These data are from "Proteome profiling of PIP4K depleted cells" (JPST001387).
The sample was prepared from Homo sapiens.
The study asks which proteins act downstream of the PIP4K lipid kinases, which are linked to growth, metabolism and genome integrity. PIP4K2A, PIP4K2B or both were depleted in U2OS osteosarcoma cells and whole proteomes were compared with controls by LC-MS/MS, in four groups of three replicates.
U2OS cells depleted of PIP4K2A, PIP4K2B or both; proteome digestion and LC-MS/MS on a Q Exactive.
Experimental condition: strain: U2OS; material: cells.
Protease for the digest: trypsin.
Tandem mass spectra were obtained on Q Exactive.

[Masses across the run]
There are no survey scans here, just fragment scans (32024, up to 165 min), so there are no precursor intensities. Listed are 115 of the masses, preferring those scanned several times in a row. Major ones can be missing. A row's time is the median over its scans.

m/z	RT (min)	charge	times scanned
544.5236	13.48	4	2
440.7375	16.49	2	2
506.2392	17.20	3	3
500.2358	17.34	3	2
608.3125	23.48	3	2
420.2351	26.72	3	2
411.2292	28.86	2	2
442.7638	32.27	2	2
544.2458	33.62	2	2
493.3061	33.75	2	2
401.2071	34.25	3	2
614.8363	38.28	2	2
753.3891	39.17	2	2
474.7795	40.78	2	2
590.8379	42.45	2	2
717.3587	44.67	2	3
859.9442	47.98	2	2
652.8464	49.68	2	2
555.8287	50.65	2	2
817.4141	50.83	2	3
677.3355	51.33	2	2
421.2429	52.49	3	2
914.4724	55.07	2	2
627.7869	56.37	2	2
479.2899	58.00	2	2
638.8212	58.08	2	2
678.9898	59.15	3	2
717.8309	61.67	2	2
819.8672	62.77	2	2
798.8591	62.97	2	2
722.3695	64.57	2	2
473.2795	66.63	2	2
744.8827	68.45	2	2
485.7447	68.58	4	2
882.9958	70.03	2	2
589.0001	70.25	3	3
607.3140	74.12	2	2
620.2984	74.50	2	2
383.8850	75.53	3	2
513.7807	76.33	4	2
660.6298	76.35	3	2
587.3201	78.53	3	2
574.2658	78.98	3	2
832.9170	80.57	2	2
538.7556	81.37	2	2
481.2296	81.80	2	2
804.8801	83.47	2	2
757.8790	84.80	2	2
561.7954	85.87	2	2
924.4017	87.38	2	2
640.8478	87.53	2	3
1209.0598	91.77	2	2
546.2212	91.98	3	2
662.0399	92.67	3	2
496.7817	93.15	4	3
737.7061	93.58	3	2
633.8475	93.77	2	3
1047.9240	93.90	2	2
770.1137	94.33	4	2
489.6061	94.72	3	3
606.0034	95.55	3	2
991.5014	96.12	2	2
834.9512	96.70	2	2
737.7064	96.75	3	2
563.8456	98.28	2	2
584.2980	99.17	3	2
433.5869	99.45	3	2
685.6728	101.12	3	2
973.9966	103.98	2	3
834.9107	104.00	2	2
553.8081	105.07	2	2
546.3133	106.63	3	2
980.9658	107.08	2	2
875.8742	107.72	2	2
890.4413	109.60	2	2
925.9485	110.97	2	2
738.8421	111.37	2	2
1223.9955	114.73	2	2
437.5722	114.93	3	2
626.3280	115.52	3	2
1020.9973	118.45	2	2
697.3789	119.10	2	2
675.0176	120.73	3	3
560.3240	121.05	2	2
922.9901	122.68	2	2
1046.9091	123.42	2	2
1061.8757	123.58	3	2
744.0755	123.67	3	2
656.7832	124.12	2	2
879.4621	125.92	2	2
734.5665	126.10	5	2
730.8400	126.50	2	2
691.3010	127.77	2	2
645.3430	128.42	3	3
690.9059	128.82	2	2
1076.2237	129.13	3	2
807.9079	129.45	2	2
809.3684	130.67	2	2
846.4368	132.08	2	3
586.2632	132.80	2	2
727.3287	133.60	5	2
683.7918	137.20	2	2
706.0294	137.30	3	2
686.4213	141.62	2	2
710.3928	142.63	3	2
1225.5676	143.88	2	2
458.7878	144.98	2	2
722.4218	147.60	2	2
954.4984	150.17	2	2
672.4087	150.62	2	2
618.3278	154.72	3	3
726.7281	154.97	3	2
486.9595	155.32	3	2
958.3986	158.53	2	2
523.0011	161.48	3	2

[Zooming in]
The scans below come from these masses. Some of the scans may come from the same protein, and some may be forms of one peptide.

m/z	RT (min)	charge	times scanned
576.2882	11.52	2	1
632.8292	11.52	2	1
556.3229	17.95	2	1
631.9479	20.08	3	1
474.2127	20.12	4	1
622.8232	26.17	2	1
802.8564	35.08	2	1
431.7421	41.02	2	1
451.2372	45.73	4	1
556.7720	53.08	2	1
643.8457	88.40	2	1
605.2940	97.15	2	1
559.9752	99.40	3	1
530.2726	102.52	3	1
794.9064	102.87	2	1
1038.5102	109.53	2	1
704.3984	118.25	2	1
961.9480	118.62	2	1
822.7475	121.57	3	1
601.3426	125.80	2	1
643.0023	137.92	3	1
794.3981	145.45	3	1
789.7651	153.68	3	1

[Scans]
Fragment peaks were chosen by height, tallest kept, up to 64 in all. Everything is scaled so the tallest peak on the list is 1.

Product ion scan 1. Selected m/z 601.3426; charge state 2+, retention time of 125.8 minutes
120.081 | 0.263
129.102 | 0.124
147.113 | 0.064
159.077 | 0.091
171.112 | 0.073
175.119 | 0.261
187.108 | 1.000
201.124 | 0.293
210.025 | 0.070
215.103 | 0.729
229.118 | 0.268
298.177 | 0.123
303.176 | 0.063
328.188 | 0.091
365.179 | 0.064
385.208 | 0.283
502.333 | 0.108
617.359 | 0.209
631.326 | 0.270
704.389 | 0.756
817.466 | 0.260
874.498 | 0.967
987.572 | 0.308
Candidate: DVLGISDTLIR
Certainty: very high
From: Cystathionine gamma-lyase (CTH, P32929)
Fragment matches: y1 = 175.119, y4 = 502.333, y5 = 617.359, y6 = 704.389, y7 = 817.466, y8 = 874.498, y9 = 987.572, b2 = 215.103, b3 = 328.188, b4 = 385.208, a2 = 187.108, internal LG = 171.112, internal IS = 201.124

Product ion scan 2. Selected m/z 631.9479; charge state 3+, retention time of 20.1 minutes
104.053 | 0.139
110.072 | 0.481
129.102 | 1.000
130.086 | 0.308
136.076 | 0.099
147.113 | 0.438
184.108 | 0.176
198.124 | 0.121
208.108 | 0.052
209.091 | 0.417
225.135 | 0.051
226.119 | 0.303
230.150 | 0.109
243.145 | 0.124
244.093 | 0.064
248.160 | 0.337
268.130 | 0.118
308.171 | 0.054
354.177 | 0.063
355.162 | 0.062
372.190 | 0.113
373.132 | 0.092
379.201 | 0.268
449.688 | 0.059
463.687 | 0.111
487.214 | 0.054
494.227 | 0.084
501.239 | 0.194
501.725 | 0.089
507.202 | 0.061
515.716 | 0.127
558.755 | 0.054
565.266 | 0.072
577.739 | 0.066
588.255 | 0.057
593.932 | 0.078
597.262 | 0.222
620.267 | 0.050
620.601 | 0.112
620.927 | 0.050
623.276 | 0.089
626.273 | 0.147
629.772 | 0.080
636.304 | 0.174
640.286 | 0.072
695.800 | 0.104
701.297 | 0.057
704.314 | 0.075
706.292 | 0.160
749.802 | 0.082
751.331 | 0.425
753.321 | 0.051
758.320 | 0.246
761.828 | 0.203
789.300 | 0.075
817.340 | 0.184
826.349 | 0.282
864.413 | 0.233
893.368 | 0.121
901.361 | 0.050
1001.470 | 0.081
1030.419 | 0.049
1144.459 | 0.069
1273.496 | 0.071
Candidate: NKEDQYDHLDAADMTK
Certainty: very high
From: Heat shock 70 kDa protein 4 (HSPA4, P34932)
Fragment matches: y1 = 147.113, y2 = 248.160, y3 = 379.201, y4 = 494.227, y5 = 565.266, y6 = 636.304, y7 = 751.331, y8 = 864.413, y9 = 1001.470, y9++ = 501.239, y10++ = 558.755, y11++ = 640.286, y12++ = 704.314, y13++ = 761.828, y14++ = 826.349, y15+++ = 593.932, b2 = 243.145, b3 = 372.190, b4 = 487.214, b7 = 893.368, b8 = 1030.419, b8++ = 515.716, b10++ = 629.772, b13++ = 758.320, y1-H2O = 129.102, y1-NH3 = 130.086, y2-H2O = 230.150, y12-NH3++ = 695.800, y13-NH3++ = 753.321, y14-H2O++ = 817.340, b2-H2O = 225.135, b2-NH3 = 226.119, b3-H2O = 354.177, b3-NH3 = 355.162, b5-H2O = 597.262, b8-NH3++ = 507.202, b13-NH3++ = 749.802, parent-NH3+++ = 626.273, internal DQ = 244.093, internal EDQ = 373.132, immonium M = 104.053, immonium H = 110.072, immonium Y = 136.076

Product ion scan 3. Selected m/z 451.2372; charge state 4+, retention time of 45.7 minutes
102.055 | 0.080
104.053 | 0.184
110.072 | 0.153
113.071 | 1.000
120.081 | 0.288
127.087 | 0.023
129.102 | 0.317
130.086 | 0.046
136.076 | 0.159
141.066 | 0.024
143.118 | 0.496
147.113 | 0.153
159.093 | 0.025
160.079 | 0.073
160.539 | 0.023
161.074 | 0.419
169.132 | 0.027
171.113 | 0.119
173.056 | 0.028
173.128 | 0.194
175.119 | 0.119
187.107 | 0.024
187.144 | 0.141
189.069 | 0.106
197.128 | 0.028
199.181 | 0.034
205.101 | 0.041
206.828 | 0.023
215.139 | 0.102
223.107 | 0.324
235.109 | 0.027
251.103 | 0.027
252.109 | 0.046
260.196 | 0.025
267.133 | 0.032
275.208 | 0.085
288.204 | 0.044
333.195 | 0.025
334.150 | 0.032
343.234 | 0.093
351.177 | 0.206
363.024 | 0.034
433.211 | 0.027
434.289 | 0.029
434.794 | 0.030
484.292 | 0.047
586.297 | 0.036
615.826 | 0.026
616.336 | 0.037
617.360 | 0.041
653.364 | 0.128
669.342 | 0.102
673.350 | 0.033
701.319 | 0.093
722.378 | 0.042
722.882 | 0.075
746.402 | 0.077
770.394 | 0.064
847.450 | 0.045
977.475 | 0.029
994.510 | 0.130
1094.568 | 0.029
Candidate: GMGLVNHVFTEDNLKK
Certainty: very high
From: Amidophosphoribosyltransferase (PPAT, Q06203)
Fragment matches: y1 = 147.113, y2 = 275.208, y5 = 617.360, y6 = 746.402, y7 = 847.450, y8 = 994.510, y10++ = 615.826, y12++ = 722.378, b2 = 189.069, y1-H2O = 129.102, y1-NH3 = 130.086, a2 = 161.074, internal VNH = 351.177, immonium E = 102.055, immonium M = 104.053, immonium H = 110.072, immonium F = 120.081

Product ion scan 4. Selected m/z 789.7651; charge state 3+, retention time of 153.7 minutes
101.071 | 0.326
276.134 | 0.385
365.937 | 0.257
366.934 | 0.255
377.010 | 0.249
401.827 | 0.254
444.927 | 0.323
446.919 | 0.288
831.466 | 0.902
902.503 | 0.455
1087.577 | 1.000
Candidate: NAQMAQSPILLLGGAASTLLQNR
Certainty: low
From: 2-hydroxyacyl-CoA lyase 2 (ILVBL, A1L0T0), if the peptide is right
Fragment matches: y7 = 831.466, y8 = 902.503, y11 = 1087.577, immonium Q = 101.071

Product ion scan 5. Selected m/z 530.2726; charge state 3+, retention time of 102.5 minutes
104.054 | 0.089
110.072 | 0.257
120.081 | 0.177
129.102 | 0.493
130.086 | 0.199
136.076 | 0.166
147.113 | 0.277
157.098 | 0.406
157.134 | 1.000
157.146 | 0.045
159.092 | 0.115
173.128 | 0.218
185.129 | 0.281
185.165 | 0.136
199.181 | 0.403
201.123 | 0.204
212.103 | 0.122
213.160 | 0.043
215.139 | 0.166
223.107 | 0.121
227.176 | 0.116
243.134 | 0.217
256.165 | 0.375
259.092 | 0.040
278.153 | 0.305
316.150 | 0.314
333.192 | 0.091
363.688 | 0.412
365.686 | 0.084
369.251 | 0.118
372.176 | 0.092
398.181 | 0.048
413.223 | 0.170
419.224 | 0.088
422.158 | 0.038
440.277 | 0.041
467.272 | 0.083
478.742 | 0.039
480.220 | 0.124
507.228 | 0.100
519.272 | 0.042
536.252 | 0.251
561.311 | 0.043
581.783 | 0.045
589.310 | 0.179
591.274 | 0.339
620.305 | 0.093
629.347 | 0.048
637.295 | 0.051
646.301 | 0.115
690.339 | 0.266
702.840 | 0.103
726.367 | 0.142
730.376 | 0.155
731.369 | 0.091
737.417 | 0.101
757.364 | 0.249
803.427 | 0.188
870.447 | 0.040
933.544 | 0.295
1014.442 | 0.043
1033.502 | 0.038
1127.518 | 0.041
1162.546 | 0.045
Candidate: AIIEEYLHLNDMK
Certainty: very high
From: Eukaryotic translation initiation factor 4 gamma 1 (EIF4G1, Q04637)
Fragment matches: y1 = 147.113, y2 = 278.153, y4 = 507.228, y5 = 620.305, y6 = 757.364, y7 = 870.447, y8 = 1033.502, y9 = 1162.546, y9++ = 581.783, y10++ = 646.301, y11++ = 702.840, b2 = 185.129, y1-H2O = 129.102, y1-NH3 = 130.086, y10-H2O++ = 637.295, a2 = 157.134, internal IEE = 372.176, internal EEY = 422.158, internal HLND = 480.220, immonium M = 104.054, immonium H = 110.072, immonium Y = 136.076

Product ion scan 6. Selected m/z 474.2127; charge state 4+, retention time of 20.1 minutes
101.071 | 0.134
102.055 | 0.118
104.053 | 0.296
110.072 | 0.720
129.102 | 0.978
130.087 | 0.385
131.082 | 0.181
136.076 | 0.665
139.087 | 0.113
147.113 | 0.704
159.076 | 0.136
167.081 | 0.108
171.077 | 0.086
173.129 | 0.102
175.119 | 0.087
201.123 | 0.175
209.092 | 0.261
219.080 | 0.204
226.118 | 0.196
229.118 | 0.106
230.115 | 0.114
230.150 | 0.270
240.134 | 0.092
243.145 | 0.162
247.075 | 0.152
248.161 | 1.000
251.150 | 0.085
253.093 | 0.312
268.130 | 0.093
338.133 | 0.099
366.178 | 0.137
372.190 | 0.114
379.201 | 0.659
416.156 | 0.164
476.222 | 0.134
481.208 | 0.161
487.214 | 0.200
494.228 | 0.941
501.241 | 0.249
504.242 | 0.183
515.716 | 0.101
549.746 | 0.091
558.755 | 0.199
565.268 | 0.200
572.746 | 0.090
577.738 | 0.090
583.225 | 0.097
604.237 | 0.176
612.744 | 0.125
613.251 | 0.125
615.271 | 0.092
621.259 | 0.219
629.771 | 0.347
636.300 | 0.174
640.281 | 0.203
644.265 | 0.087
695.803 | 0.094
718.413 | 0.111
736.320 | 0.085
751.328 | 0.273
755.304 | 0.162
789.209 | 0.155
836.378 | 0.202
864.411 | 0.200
Same neutral mass as scan 2, at another charge and at about the same time. Recurring here: that scan's y4, y5, y6, y7, y8, y9++, y10++ and y11++.
Candidate: NKEDQYDHLDAADMTK
Certainty: very high
From: Heat shock 70 kDa protein 4 (HSPA4, P34932)
Fragment matches: y1 = 147.113, y2 = 248.161, y3 = 379.201, y4 = 494.228, y5 = 565.268, y6 = 636.300, y7 = 751.328, y8 = 864.411, y9++ = 501.241, y10++ = 558.755, y11++ = 640.281, b2 = 243.145, b3 = 372.190, b4 = 487.214, b5 = 615.271, b8++ = 515.716, b10++ = 629.771, y1-H2O = 129.102, y1-NH3 = 130.087, y2-H2O = 230.150, y4-H2O = 476.222, y10-H2O++ = 549.746, y12-NH3++ = 695.803, b2-NH3 = 226.118, b10-NH3++ = 621.259, internal LD-CO = 201.123, internal DM-CO = 219.080, internal LD = 229.118, internal DM = 247.075, internal HL = 251.150, internal DH = 253.093, internal DHL = 366.178, internal YDH = 416.156, internal DHLD = 481.208, immonium Q = 101.071, immonium E = 102.055, immonium M = 104.053, immonium H = 110.072, immonium Y = 136.076

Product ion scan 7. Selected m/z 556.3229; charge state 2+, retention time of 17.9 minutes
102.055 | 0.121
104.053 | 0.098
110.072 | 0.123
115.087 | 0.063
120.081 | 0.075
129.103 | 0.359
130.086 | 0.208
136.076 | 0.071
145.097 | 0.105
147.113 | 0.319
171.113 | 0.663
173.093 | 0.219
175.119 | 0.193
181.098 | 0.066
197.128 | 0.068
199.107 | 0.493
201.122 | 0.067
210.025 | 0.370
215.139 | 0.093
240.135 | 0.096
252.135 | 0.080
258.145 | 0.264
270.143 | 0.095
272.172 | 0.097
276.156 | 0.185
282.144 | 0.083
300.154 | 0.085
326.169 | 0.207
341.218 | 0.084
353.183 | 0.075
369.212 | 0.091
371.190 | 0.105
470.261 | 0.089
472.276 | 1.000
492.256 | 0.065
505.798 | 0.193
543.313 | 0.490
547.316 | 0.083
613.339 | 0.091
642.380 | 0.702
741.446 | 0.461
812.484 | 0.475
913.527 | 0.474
Candidate: TPTAVVAPVEK
Certainty: very high
From: CAP-Gly domain-containing linker protein 1 (CLIP1, P30622)
Fragment matches: y1 = 147.113, y2 = 276.156, y4 = 472.276, y5 = 543.313, y6 = 642.380, y7 = 741.446, y8 = 812.484, y9 = 913.527, y10++ = 505.798, b2 = 199.107, b3 = 300.154, b4 = 371.190, b5 = 470.261, y1-H2O = 129.103, y1-NH3 = 130.086, y2-H2O = 258.145, b2-H2O = 181.098, b3-H2O = 282.144, b4-H2O = 353.183, a2 = 171.113, parent-H2O++ = 547.316, internal TA-CO = 145.097, internal TA = 173.093, internal PV = 197.128, internal PTA-H2O = 252.135, internal PTA = 270.143, internal PVE = 326.169, internal AVVA = 341.218, internal PTAV = 369.212, immonium E = 102.055

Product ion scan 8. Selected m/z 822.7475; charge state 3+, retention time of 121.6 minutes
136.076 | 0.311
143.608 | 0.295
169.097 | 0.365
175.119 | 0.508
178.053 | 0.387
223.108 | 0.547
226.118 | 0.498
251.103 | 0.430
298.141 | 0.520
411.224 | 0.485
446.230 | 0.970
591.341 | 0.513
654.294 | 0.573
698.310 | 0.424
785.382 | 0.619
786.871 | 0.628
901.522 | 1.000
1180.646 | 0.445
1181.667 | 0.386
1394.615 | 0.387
Candidate: not identified

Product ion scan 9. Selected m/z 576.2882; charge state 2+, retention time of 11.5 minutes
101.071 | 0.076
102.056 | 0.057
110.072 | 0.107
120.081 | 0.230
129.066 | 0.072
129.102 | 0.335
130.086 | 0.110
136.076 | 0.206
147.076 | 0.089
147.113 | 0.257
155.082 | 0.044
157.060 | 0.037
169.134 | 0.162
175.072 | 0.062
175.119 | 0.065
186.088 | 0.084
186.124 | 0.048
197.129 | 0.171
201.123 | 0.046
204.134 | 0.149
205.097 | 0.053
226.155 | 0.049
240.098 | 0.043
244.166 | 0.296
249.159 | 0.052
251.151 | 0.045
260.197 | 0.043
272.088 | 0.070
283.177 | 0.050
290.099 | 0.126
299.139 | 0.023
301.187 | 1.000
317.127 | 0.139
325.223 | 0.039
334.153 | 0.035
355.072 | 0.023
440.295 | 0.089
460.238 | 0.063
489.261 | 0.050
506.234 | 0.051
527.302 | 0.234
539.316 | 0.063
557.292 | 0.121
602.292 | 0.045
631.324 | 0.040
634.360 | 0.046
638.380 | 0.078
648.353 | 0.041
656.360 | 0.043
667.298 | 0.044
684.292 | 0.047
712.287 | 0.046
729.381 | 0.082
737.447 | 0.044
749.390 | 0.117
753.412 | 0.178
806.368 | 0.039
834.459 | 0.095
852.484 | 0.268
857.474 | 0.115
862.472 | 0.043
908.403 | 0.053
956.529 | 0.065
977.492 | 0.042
Candidate: SSDLDGHPVPK
Certainty: very high
From: Transketolase (TKT, P29401)
Fragment matches: y1 = 147.113, y2 = 244.166, y4 = 440.295, y6 = 634.360, y7 = 749.390, y8 = 862.472, y9 = 977.492, y9++ = 489.261, b2 = 175.072, b3 = 290.099, b7 = 712.287, b9 = 908.403, y1-H2O = 129.102, y1-NH3 = 130.086, y2-H2O = 226.155, y3-H2O = 325.223, b2-H2O = 157.060, b3-H2O = 272.088, a2 = 147.076, a7 = 684.292, immonium H = 110.072

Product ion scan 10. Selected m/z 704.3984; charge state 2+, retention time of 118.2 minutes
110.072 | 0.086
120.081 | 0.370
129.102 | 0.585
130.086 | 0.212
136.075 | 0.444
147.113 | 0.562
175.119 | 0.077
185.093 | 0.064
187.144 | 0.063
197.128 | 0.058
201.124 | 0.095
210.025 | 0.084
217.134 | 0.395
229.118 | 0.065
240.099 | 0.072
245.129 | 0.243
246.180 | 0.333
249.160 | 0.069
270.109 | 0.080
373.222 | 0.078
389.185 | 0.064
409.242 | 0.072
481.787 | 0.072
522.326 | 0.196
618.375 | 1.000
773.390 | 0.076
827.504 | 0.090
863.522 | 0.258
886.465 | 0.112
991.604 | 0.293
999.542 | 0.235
Candidate: GDPFKDIILYVK
Certainty: very high
From: eIF5-mimic protein 2 (BZW1, Q7L1Q6)
Fragment matches: y1 = 147.113, y2 = 246.180, y3 = 409.242, y4 = 522.326, y7 = 863.522, y8 = 991.604, y10++ = 618.375, b3 = 270.109, b7 = 773.390, b8 = 886.465, b9 = 999.542, y1-H2O = 129.102, y1-NH3 = 130.086, internal DI-CO = 201.124, internal PF-CO = 217.134, internal DI = 229.118, internal PF = 245.129, internal PFK = 373.222, immonium F = 120.081, immonium Y = 136.075

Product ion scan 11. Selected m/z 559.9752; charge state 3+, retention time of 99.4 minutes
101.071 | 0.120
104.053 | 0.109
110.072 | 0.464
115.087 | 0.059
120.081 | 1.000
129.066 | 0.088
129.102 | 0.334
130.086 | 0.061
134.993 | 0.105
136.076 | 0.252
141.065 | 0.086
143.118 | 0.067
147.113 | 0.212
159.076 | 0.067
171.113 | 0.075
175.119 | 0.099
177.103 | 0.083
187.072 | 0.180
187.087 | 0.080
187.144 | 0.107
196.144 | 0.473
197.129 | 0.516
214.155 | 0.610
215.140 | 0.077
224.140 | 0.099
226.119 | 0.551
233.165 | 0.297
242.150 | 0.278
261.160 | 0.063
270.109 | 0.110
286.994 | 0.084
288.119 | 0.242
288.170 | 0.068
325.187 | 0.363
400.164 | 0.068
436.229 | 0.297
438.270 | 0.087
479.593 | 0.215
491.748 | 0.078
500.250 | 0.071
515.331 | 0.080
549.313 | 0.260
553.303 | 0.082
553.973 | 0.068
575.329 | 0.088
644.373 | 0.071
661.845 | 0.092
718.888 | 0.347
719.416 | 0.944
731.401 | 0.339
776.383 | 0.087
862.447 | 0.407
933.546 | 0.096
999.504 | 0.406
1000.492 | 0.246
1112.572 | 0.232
Candidate: QLPQVLHMSELLNR
Certainty: very high
From: Superkiller complex protein 2 (SKIC2, Q15477)
Fragment matches: y1 = 175.119, y4 = 515.331, y5 = 644.373, y6 = 731.401, y7 = 862.447, y8 = 999.504, y12++ = 718.888, y12+++ = 479.593, b2 = 242.150, y11-NH3++ = 661.845, b2-H2O = 224.140, a1 = 101.071, a2 = 214.155, parent-H2O+++ = 553.973, internal PQV = 325.187, internal LPQV = 438.270, internal PQVLH = 575.329, immonium M = 104.053, immonium H = 110.072

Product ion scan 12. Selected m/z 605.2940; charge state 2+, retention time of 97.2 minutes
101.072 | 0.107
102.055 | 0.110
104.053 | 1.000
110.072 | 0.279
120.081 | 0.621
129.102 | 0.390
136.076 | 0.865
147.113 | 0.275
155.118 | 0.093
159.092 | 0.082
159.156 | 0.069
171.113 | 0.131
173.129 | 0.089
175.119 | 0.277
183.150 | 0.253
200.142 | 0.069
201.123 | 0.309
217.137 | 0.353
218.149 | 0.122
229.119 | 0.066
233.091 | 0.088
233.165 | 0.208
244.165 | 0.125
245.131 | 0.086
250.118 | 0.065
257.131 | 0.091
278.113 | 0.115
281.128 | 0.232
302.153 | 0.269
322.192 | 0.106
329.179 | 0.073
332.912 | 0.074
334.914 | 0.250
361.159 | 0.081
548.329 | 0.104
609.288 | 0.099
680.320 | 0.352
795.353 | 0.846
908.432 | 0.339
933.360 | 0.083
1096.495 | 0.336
Candidate: LGMIDAFDEAK
Certainty: very high
From: Serpin B8 (SERPINB8, P50452)
Fragment matches: y1 = 147.113, y2 = 218.149, y5 = 609.288, y6 = 680.320, y7 = 795.353, y8 = 908.432, y10 = 1096.495, b2 = 171.113, b3 = 302.153, y1-H2O = 129.102, y2-NH3 = 201.123, y3-H2O = 329.179, internal MI-CO = 217.137, internal ID = 229.119, internal MI = 245.131, immonium E = 102.055, immonium M = 104.053, immonium F = 120.081

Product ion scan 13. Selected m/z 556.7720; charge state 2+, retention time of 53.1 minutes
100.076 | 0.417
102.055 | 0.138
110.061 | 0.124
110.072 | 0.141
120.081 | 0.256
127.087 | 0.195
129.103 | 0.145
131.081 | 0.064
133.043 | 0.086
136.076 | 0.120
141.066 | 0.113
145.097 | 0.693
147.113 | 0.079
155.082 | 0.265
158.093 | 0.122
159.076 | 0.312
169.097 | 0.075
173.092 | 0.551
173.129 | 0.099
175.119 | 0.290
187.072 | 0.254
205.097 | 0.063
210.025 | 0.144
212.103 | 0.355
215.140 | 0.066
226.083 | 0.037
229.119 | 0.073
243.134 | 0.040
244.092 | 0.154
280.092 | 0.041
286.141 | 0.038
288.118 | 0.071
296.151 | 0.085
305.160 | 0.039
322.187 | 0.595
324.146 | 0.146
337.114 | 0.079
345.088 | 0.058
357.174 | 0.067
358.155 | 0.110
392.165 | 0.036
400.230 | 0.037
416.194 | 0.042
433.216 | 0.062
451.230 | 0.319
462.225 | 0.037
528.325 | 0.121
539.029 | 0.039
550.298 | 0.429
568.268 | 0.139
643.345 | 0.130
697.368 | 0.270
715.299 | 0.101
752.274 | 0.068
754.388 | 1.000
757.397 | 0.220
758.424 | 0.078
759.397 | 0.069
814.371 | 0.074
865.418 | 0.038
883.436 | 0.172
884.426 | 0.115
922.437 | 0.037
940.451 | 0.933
Candidate: ATGEGFVEFR
Certainty: very high
From: RNA-binding protein 12 (RBM12, Q9NTZ6)
Fragment matches: y1 = 175.119, y2 = 322.187, y3 = 451.230, y4 = 550.298, y5 = 697.368, y6 = 754.388, y7 = 883.436, y8 = 940.451, b2 = 173.092, y1-NH3 = 158.093, y2-NH3 = 305.160, y3-H2O = 433.216, y7-H2O = 865.418, y8-H2O = 922.437, b2-H2O = 155.082, b3-H2O = 212.103, a2 = 145.097, internal TG-CO = 131.081, internal TG-H2O = 141.066, internal TG = 159.076, internal GE = 187.072, internal GF = 205.097, internal GEG-H2O = 226.083, internal VE = 229.119, internal GEG = 244.092, internal TGE = 288.118, immonium E = 102.055, immonium F = 120.081

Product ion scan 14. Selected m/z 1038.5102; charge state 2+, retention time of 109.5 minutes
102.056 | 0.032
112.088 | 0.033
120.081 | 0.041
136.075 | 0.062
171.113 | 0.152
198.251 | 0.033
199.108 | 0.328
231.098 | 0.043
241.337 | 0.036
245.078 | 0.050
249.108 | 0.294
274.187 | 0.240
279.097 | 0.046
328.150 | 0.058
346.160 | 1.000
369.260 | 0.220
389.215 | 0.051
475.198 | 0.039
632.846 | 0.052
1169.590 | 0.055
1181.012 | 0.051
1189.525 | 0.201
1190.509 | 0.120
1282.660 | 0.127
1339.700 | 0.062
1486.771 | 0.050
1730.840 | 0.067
Candidate: VLRPPGGGSNFSLGFDEPTE
Certainty: high
From: Jupiter microtubule associated homolog 1 (JPT1, Q9UK76)
Fragment matches: y2 = 249.108, y3 = 346.160, y4 = 475.198, b3 = 369.260, b12 = 1169.590, b13 = 1282.660, b14 = 1339.700, b15 = 1486.771, b17 = 1730.840, y2-H2O = 231.098, y3-H2O = 328.150, b13-H2O++ = 632.846, internal LG = 171.113, internal PT = 199.108, internal DE = 245.078, immonium R-NH3 = 112.088, immonium F = 120.081

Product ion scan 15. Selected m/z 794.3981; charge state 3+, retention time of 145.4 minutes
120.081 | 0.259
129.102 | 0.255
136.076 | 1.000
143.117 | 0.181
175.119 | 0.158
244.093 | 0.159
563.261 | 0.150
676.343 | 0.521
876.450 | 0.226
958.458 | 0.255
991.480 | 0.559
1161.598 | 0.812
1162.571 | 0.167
Candidate: NEKAPVDFGYVGIDSILEQMR
Certainty: high
From: Septin-9 (SEPTIN9, Q9UHD8)
Fragment matches: y1 = 175.119, y4 = 563.261, y5 = 676.343, y7 = 876.450, y8 = 991.480, y10 = 1161.598, b2 = 244.093, b9 = 958.458, immonium F = 120.081, immonium Y = 136.076

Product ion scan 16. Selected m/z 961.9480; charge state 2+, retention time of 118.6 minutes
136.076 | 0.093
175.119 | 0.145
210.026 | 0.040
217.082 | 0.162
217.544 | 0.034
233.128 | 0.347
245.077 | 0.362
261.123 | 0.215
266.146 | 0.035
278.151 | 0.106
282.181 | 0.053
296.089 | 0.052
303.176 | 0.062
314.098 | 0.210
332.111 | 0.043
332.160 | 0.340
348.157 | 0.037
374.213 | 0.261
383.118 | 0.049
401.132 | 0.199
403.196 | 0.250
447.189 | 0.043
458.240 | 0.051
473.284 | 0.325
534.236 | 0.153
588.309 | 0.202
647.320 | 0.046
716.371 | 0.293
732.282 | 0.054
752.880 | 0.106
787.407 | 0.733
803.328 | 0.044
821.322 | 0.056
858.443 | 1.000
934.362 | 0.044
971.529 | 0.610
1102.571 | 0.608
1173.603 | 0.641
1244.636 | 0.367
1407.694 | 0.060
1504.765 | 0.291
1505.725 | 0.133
Candidate: DESSPYAAMLAAQDVAQR
Certainty: very high
From: Small ribosomal subunit protein uS11 (RPS14, P62263)
Fragment matches: y1 = 175.119, y2 = 303.176, y3 = 374.213, y4 = 473.284, y5 = 588.309, y6 = 716.371, y7 = 787.407, y8 = 858.443, y9 = 971.529, y10 = 1102.571, y11 = 1173.603, y12 = 1244.636, y13 = 1407.694, y14 = 1504.765, y14++ = 752.880, b2 = 245.077, b3 = 332.111, b8 = 821.322, b3-H2O = 314.098, b4-H2O = 401.132, b7-H2O = 732.282, b8-H2O = 803.328, b9-H2O = 934.362, a2 = 217.082, internal PY-CO = 233.128, internal PY = 261.123, internal PYA = 332.160, internal SPY = 348.157, internal PYAA = 403.196, internal PYAAM = 534.236, internal PYAAML = 647.320, immonium Y = 136.076

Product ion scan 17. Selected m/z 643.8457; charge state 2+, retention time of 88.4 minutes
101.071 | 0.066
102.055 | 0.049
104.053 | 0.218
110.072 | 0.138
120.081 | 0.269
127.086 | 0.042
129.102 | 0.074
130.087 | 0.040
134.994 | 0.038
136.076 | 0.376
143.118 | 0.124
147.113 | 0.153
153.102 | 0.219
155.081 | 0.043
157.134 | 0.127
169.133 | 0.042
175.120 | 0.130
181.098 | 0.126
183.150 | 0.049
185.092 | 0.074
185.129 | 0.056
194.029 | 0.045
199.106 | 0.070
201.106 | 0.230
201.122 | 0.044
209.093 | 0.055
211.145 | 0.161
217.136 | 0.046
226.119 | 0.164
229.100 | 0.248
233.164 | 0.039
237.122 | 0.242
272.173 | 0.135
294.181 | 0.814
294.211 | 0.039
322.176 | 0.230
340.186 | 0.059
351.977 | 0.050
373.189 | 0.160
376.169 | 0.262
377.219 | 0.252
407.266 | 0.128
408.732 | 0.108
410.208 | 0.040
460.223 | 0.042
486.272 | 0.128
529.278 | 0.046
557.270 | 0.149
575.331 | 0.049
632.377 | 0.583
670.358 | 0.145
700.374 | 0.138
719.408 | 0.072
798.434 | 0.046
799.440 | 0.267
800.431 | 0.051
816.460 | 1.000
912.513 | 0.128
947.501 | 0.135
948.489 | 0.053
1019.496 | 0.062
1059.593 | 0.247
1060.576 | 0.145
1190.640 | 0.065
Candidate: EPLMPSPQFIK
Certainty: very high
From: Mitochondrial import receptor subunit TOM70 (TOMM70, O94826)
Fragment matches: y1 = 147.113, y3 = 407.266, y5 = 632.377, y6 = 719.408, y7 = 816.460, y7++ = 408.732, y8 = 947.501, y9 = 1060.576, b3 = 340.186, y1-H2O = 129.102, y1-NH3 = 130.087, y7-NH3 = 799.440, b2-H2O = 209.093, b3-H2O = 322.176, a1 = 102.055, a2 = 199.106, internal PQF = 373.189, internal PQFI = 486.272, internal PSPQF = 557.270, internal PSPQFI = 670.358, immonium Q = 101.071, immonium M = 104.053, immonium F = 120.081

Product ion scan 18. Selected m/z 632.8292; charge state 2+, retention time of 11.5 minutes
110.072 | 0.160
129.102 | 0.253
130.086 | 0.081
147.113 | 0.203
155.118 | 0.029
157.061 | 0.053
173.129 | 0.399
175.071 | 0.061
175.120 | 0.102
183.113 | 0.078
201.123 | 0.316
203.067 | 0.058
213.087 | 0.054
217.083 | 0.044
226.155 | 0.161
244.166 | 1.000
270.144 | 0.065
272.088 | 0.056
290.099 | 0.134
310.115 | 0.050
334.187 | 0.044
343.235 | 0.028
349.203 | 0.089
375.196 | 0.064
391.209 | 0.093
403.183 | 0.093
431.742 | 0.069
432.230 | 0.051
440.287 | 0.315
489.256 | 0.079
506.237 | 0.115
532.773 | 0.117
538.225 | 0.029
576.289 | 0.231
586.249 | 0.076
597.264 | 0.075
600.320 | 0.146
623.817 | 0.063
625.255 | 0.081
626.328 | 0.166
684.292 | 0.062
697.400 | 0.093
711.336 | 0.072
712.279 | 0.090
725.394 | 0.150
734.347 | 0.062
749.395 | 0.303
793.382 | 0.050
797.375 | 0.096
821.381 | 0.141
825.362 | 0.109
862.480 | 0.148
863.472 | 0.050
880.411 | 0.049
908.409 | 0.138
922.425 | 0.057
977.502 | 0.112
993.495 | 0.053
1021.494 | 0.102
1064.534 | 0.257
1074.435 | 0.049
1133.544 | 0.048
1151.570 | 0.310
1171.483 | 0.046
Compared with scan 9, this peptide measures about 113.08 Da heavier. Shared peaks include that scan's y1, y2, y4, y7, y8, y9 and y9++. Moved by the same mass: scan 9's b3 to 403.183 (b4 here), b9 to 1021.494 (b10 here).
Candidate: ISSDLDGHPVPK
Certainty: very high
From: Transketolase (TKT, P29401)
Fragment matches: y1 = 147.113, y2 = 244.166, y3 = 343.235, y4 = 440.287, y7 = 749.395, y8 = 862.480, y8++ = 431.742, y9 = 977.502, y9++ = 489.256, y10 = 1064.534, y10++ = 532.773, y11 = 1151.570, y11++ = 576.289, b2 = 201.123, b4 = 403.183, b9 = 922.425, b10 = 1021.494, y1-H2O = 129.102, y1-NH3 = 130.086, y2-H2O = 226.155, b2-H2O = 183.113, b3-H2O = 270.144, a2 = 173.129, a10 = 993.495, internal SS-H2O = 157.061, internal SS = 175.071, internal SD = 203.067, internal SSD-H2O = 272.088, internal SSD = 290.099, internal DGH = 310.115, internal HPV = 334.187, internal GHPV = 391.209, immonium H = 110.072

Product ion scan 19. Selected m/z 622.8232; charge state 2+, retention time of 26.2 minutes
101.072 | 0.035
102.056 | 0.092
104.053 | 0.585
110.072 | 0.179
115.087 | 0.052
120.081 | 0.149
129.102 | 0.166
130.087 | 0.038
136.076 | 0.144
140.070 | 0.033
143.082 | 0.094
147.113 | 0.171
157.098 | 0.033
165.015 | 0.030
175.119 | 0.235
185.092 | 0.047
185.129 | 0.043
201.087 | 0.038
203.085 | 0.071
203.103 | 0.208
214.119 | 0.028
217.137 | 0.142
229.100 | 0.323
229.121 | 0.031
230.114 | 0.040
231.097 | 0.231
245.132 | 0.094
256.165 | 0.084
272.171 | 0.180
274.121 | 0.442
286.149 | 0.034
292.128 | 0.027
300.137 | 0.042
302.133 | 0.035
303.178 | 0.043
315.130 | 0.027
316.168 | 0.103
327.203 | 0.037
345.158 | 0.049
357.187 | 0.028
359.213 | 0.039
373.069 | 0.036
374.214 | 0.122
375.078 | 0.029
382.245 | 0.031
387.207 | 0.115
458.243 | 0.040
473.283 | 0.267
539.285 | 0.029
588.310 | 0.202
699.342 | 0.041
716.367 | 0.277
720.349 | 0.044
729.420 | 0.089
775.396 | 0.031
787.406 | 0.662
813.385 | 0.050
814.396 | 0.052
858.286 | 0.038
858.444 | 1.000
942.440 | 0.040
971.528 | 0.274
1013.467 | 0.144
Compared with scan 16, the neutral mass is about 678.25 Da lighter. Recurring here: scan 16's y2, y3, y4, y5, y6, y7, y8 and y9.
Candidate: AAMLAAQDVAQR
Certainty: very high
From: Small ribosomal subunit protein uS11 (RPS14, P62263)
Fragment matches: y1 = 175.119, y2 = 303.178, y3 = 374.214, y4 = 473.283, y5 = 588.310, y6 = 716.367, y7 = 787.406, y8 = 858.444, y9 = 971.528, b2 = 143.082, b3 = 274.121, b4 = 387.207, b5 = 458.243, y2-NH3 = 286.149, y3-NH3 = 357.187, y6-NH3 = 699.342, a2 = 115.087, a4 = 359.213, internal LA = 185.129, internal AM = 203.085, internal ML-CO = 217.137, internal ML = 245.132, internal LAA = 256.165, internal AQD = 315.130, internal AML = 316.168, immonium Q = 101.072, immonium M = 104.053

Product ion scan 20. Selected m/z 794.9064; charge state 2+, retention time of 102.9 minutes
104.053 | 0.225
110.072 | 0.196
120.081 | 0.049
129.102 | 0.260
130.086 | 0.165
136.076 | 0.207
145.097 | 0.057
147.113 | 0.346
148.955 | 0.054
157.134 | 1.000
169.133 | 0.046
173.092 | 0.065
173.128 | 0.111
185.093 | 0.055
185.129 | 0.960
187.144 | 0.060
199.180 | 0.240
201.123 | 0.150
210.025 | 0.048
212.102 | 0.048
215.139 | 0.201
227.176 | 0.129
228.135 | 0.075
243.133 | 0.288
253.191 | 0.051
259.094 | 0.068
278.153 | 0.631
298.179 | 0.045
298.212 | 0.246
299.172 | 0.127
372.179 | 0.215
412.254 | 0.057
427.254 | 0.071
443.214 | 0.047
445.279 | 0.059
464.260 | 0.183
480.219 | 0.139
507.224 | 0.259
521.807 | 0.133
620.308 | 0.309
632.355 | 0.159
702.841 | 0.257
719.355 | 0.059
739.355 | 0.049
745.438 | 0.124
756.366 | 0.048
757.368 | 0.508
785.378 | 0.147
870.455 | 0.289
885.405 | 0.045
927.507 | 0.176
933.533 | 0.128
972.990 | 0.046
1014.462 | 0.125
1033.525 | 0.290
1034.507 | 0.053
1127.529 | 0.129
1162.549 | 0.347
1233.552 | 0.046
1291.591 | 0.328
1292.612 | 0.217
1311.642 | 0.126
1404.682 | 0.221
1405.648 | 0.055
The same neutral mass as scan 5, in a different charge state and at about the same time. Shared peaks include scan 5's y2, y4, y5, y6, y7, y8, y9 and y11++.
Candidate: AIIEEYLHLNDMK
Certainty: very high
From: Eukaryotic translation initiation factor 4 gamma 1 (EIF4G1, Q04637)
Fragment matches: y1 = 147.113, y2 = 278.153, y4 = 507.224, y5 = 620.308, y6 = 757.368, y7 = 870.455, y8 = 1033.525, y9 = 1162.549, y10 = 1291.591, y11 = 1404.682, y11++ = 702.841, b2 = 185.129, b3 = 298.212, b4 = 427.254, b6 = 719.355, b11 = 1311.642, y1-H2O = 129.102, y1-NH3 = 130.086, y6-H2O = 739.355, a2 = 157.134, internal II-CO = 199.180, internal IE-CO = 215.139, internal II = 227.176, internal LN = 228.135, internal IE = 243.133, internal EE = 259.094, internal IEE = 372.179, internal HLND = 480.219, immonium M = 104.053, immonium H = 110.072, immonium Y = 136.076

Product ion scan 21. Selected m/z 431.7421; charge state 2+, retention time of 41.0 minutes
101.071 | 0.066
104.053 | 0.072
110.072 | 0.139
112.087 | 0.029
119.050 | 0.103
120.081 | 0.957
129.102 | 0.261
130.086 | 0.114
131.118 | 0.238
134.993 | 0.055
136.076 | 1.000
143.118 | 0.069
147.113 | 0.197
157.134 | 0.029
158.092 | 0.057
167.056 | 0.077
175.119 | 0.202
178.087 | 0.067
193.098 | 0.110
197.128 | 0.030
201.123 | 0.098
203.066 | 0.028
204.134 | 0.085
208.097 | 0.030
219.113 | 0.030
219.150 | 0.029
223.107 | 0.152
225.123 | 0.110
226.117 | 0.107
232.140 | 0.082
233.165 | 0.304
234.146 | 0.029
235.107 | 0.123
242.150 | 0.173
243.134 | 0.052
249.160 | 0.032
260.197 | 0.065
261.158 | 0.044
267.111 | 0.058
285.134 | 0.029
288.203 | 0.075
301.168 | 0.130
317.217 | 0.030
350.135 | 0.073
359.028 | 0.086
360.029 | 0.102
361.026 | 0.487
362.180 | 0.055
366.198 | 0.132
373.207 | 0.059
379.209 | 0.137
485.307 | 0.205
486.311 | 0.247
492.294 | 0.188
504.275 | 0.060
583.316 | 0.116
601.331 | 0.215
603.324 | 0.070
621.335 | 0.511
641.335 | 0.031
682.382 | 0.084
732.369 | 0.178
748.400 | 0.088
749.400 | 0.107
Candidate: LQELFGR
Certainty: very high
From: Tetratricopeptide repeat protein 27 (TTC27, Q6P3X3)
Fragment matches: y1 = 175.119, y2 = 232.140, y3 = 379.209, y4 = 492.294, y5 = 621.335, y6 = 749.400, b2 = 242.150, y1-NH3 = 158.092, y3-NH3 = 362.180, y5-H2O = 603.324, y6-NH3 = 732.369, y6-H2O++ = 366.198, b2-NH3 = 225.123, immonium Q = 101.071, immonium R-NH3 = 112.087, immonium F = 120.081

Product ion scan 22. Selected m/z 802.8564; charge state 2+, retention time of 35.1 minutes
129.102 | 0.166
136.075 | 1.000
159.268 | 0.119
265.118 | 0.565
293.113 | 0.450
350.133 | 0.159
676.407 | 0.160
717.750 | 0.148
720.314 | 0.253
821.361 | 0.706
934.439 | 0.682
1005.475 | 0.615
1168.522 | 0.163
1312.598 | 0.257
Candidate: YEGSYALTSEEAER
Certainty: high
From: Caveolae-associated protein 2 (CAVIN2, O95810)
Fragment matches: y6 = 720.314, y7 = 821.361, y8 = 934.439, y9 = 1005.475, y12 = 1312.598, b2 = 293.113, b3 = 350.133, a2 = 265.118, immonium Y = 136.075

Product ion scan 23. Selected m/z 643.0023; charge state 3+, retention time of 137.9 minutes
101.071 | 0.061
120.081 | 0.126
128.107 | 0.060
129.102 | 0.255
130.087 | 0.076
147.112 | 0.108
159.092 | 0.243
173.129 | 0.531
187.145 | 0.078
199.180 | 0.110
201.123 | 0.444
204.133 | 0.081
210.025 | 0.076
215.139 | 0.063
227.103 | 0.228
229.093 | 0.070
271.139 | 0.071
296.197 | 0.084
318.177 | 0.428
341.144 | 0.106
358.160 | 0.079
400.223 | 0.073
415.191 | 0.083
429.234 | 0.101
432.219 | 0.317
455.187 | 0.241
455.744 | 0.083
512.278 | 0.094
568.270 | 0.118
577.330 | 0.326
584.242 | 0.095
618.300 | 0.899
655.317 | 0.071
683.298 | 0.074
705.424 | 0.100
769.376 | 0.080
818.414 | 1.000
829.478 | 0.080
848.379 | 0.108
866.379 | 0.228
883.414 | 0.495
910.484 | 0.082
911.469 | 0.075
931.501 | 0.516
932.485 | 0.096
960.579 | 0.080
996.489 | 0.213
Candidate: VTIDPENNLISIWNNGK
Certainty: very high
From: DNA topoisomerase 2-alpha (TOP2A, P11388)
Fragment matches: y1 = 147.112, y2 = 204.133, y3 = 318.177, y4 = 432.219, y5 = 618.300, y7 = 818.414, y8 = 931.501, b2 = 201.123, b4 = 429.234, b7 = 769.376, b8 = 883.414, b9 = 996.489, y1-H2O = 129.102, y1-NH3 = 130.087, y4-NH3 = 415.191, b3-H2O = 296.197, b8-NH3 = 866.379, a2 = 173.129, internal TI-CO = 187.145, internal TI = 215.139, internal PE = 227.103, internal NN = 229.093, internal PEN = 341.144, internal PENN = 455.187, internal PENNL = 568.270, immonium W = 159.092

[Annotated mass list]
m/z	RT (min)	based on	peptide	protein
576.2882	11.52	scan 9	SSDLDGHPVPK	TKT
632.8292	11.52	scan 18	ISSDLDGHPVPK	TKT
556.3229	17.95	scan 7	TPTAVVAPVEK	CLIP1
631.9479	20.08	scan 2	NKEDQYDHLDAADMTK	HSPA4
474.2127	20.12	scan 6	NKEDQYDHLDAADMTK	HSPA4
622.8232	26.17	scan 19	AAMLAAQDVAQR	RPS14
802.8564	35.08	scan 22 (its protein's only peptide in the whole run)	YEGSYALTSEEAER	CAVIN2 (rests on one peptide)
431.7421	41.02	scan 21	LQELFGR	TTC27
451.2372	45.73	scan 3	GMGLVNHVFTEDNLKK	PPAT
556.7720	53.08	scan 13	ATGEGFVEFR	RBM12
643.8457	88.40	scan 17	EPLMPSPQFIK	TOMM70
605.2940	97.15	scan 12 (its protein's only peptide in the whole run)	LGMIDAFDEAK	SERPINB8 (rests on one peptide)
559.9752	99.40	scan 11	QLPQVLHMSELLNR	SKIC2
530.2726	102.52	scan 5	AIIEEYLHLNDMK	EIF4G1
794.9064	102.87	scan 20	AIIEEYLHLNDMK	EIF4G1
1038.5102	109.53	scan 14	VLRPPGGGSNFSLGFDEPTE	JPT1
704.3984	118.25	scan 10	GDPFKDIILYVK	BZW1
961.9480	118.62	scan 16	DESSPYAAMLAAQDVAQR	RPS14
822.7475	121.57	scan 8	unknown	-
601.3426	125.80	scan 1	DVLGISDTLIR	CTH
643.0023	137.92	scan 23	VTIDPENNLISIWNNGK	TOP2A
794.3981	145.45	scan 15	NEKAPVDFGYVGIDSILEQMR	SEPTIN9
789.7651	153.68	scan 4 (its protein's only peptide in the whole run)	NAQMAQSPILLLGGAASTLLQNR (uncertain)	ILVBL, if the peptide is right (rests on one peptide)

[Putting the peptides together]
- Scans 9 and 18: 2 peptides of Transketolase (TKT, P29401). These scans cover residues 103-114 of its 623 residues.
- Scans 16 and 19: 2 peptides of Small ribosomal subunit protein uS11 (RPS14, P62263). These scans cover residues 67-84 of its 151 residues.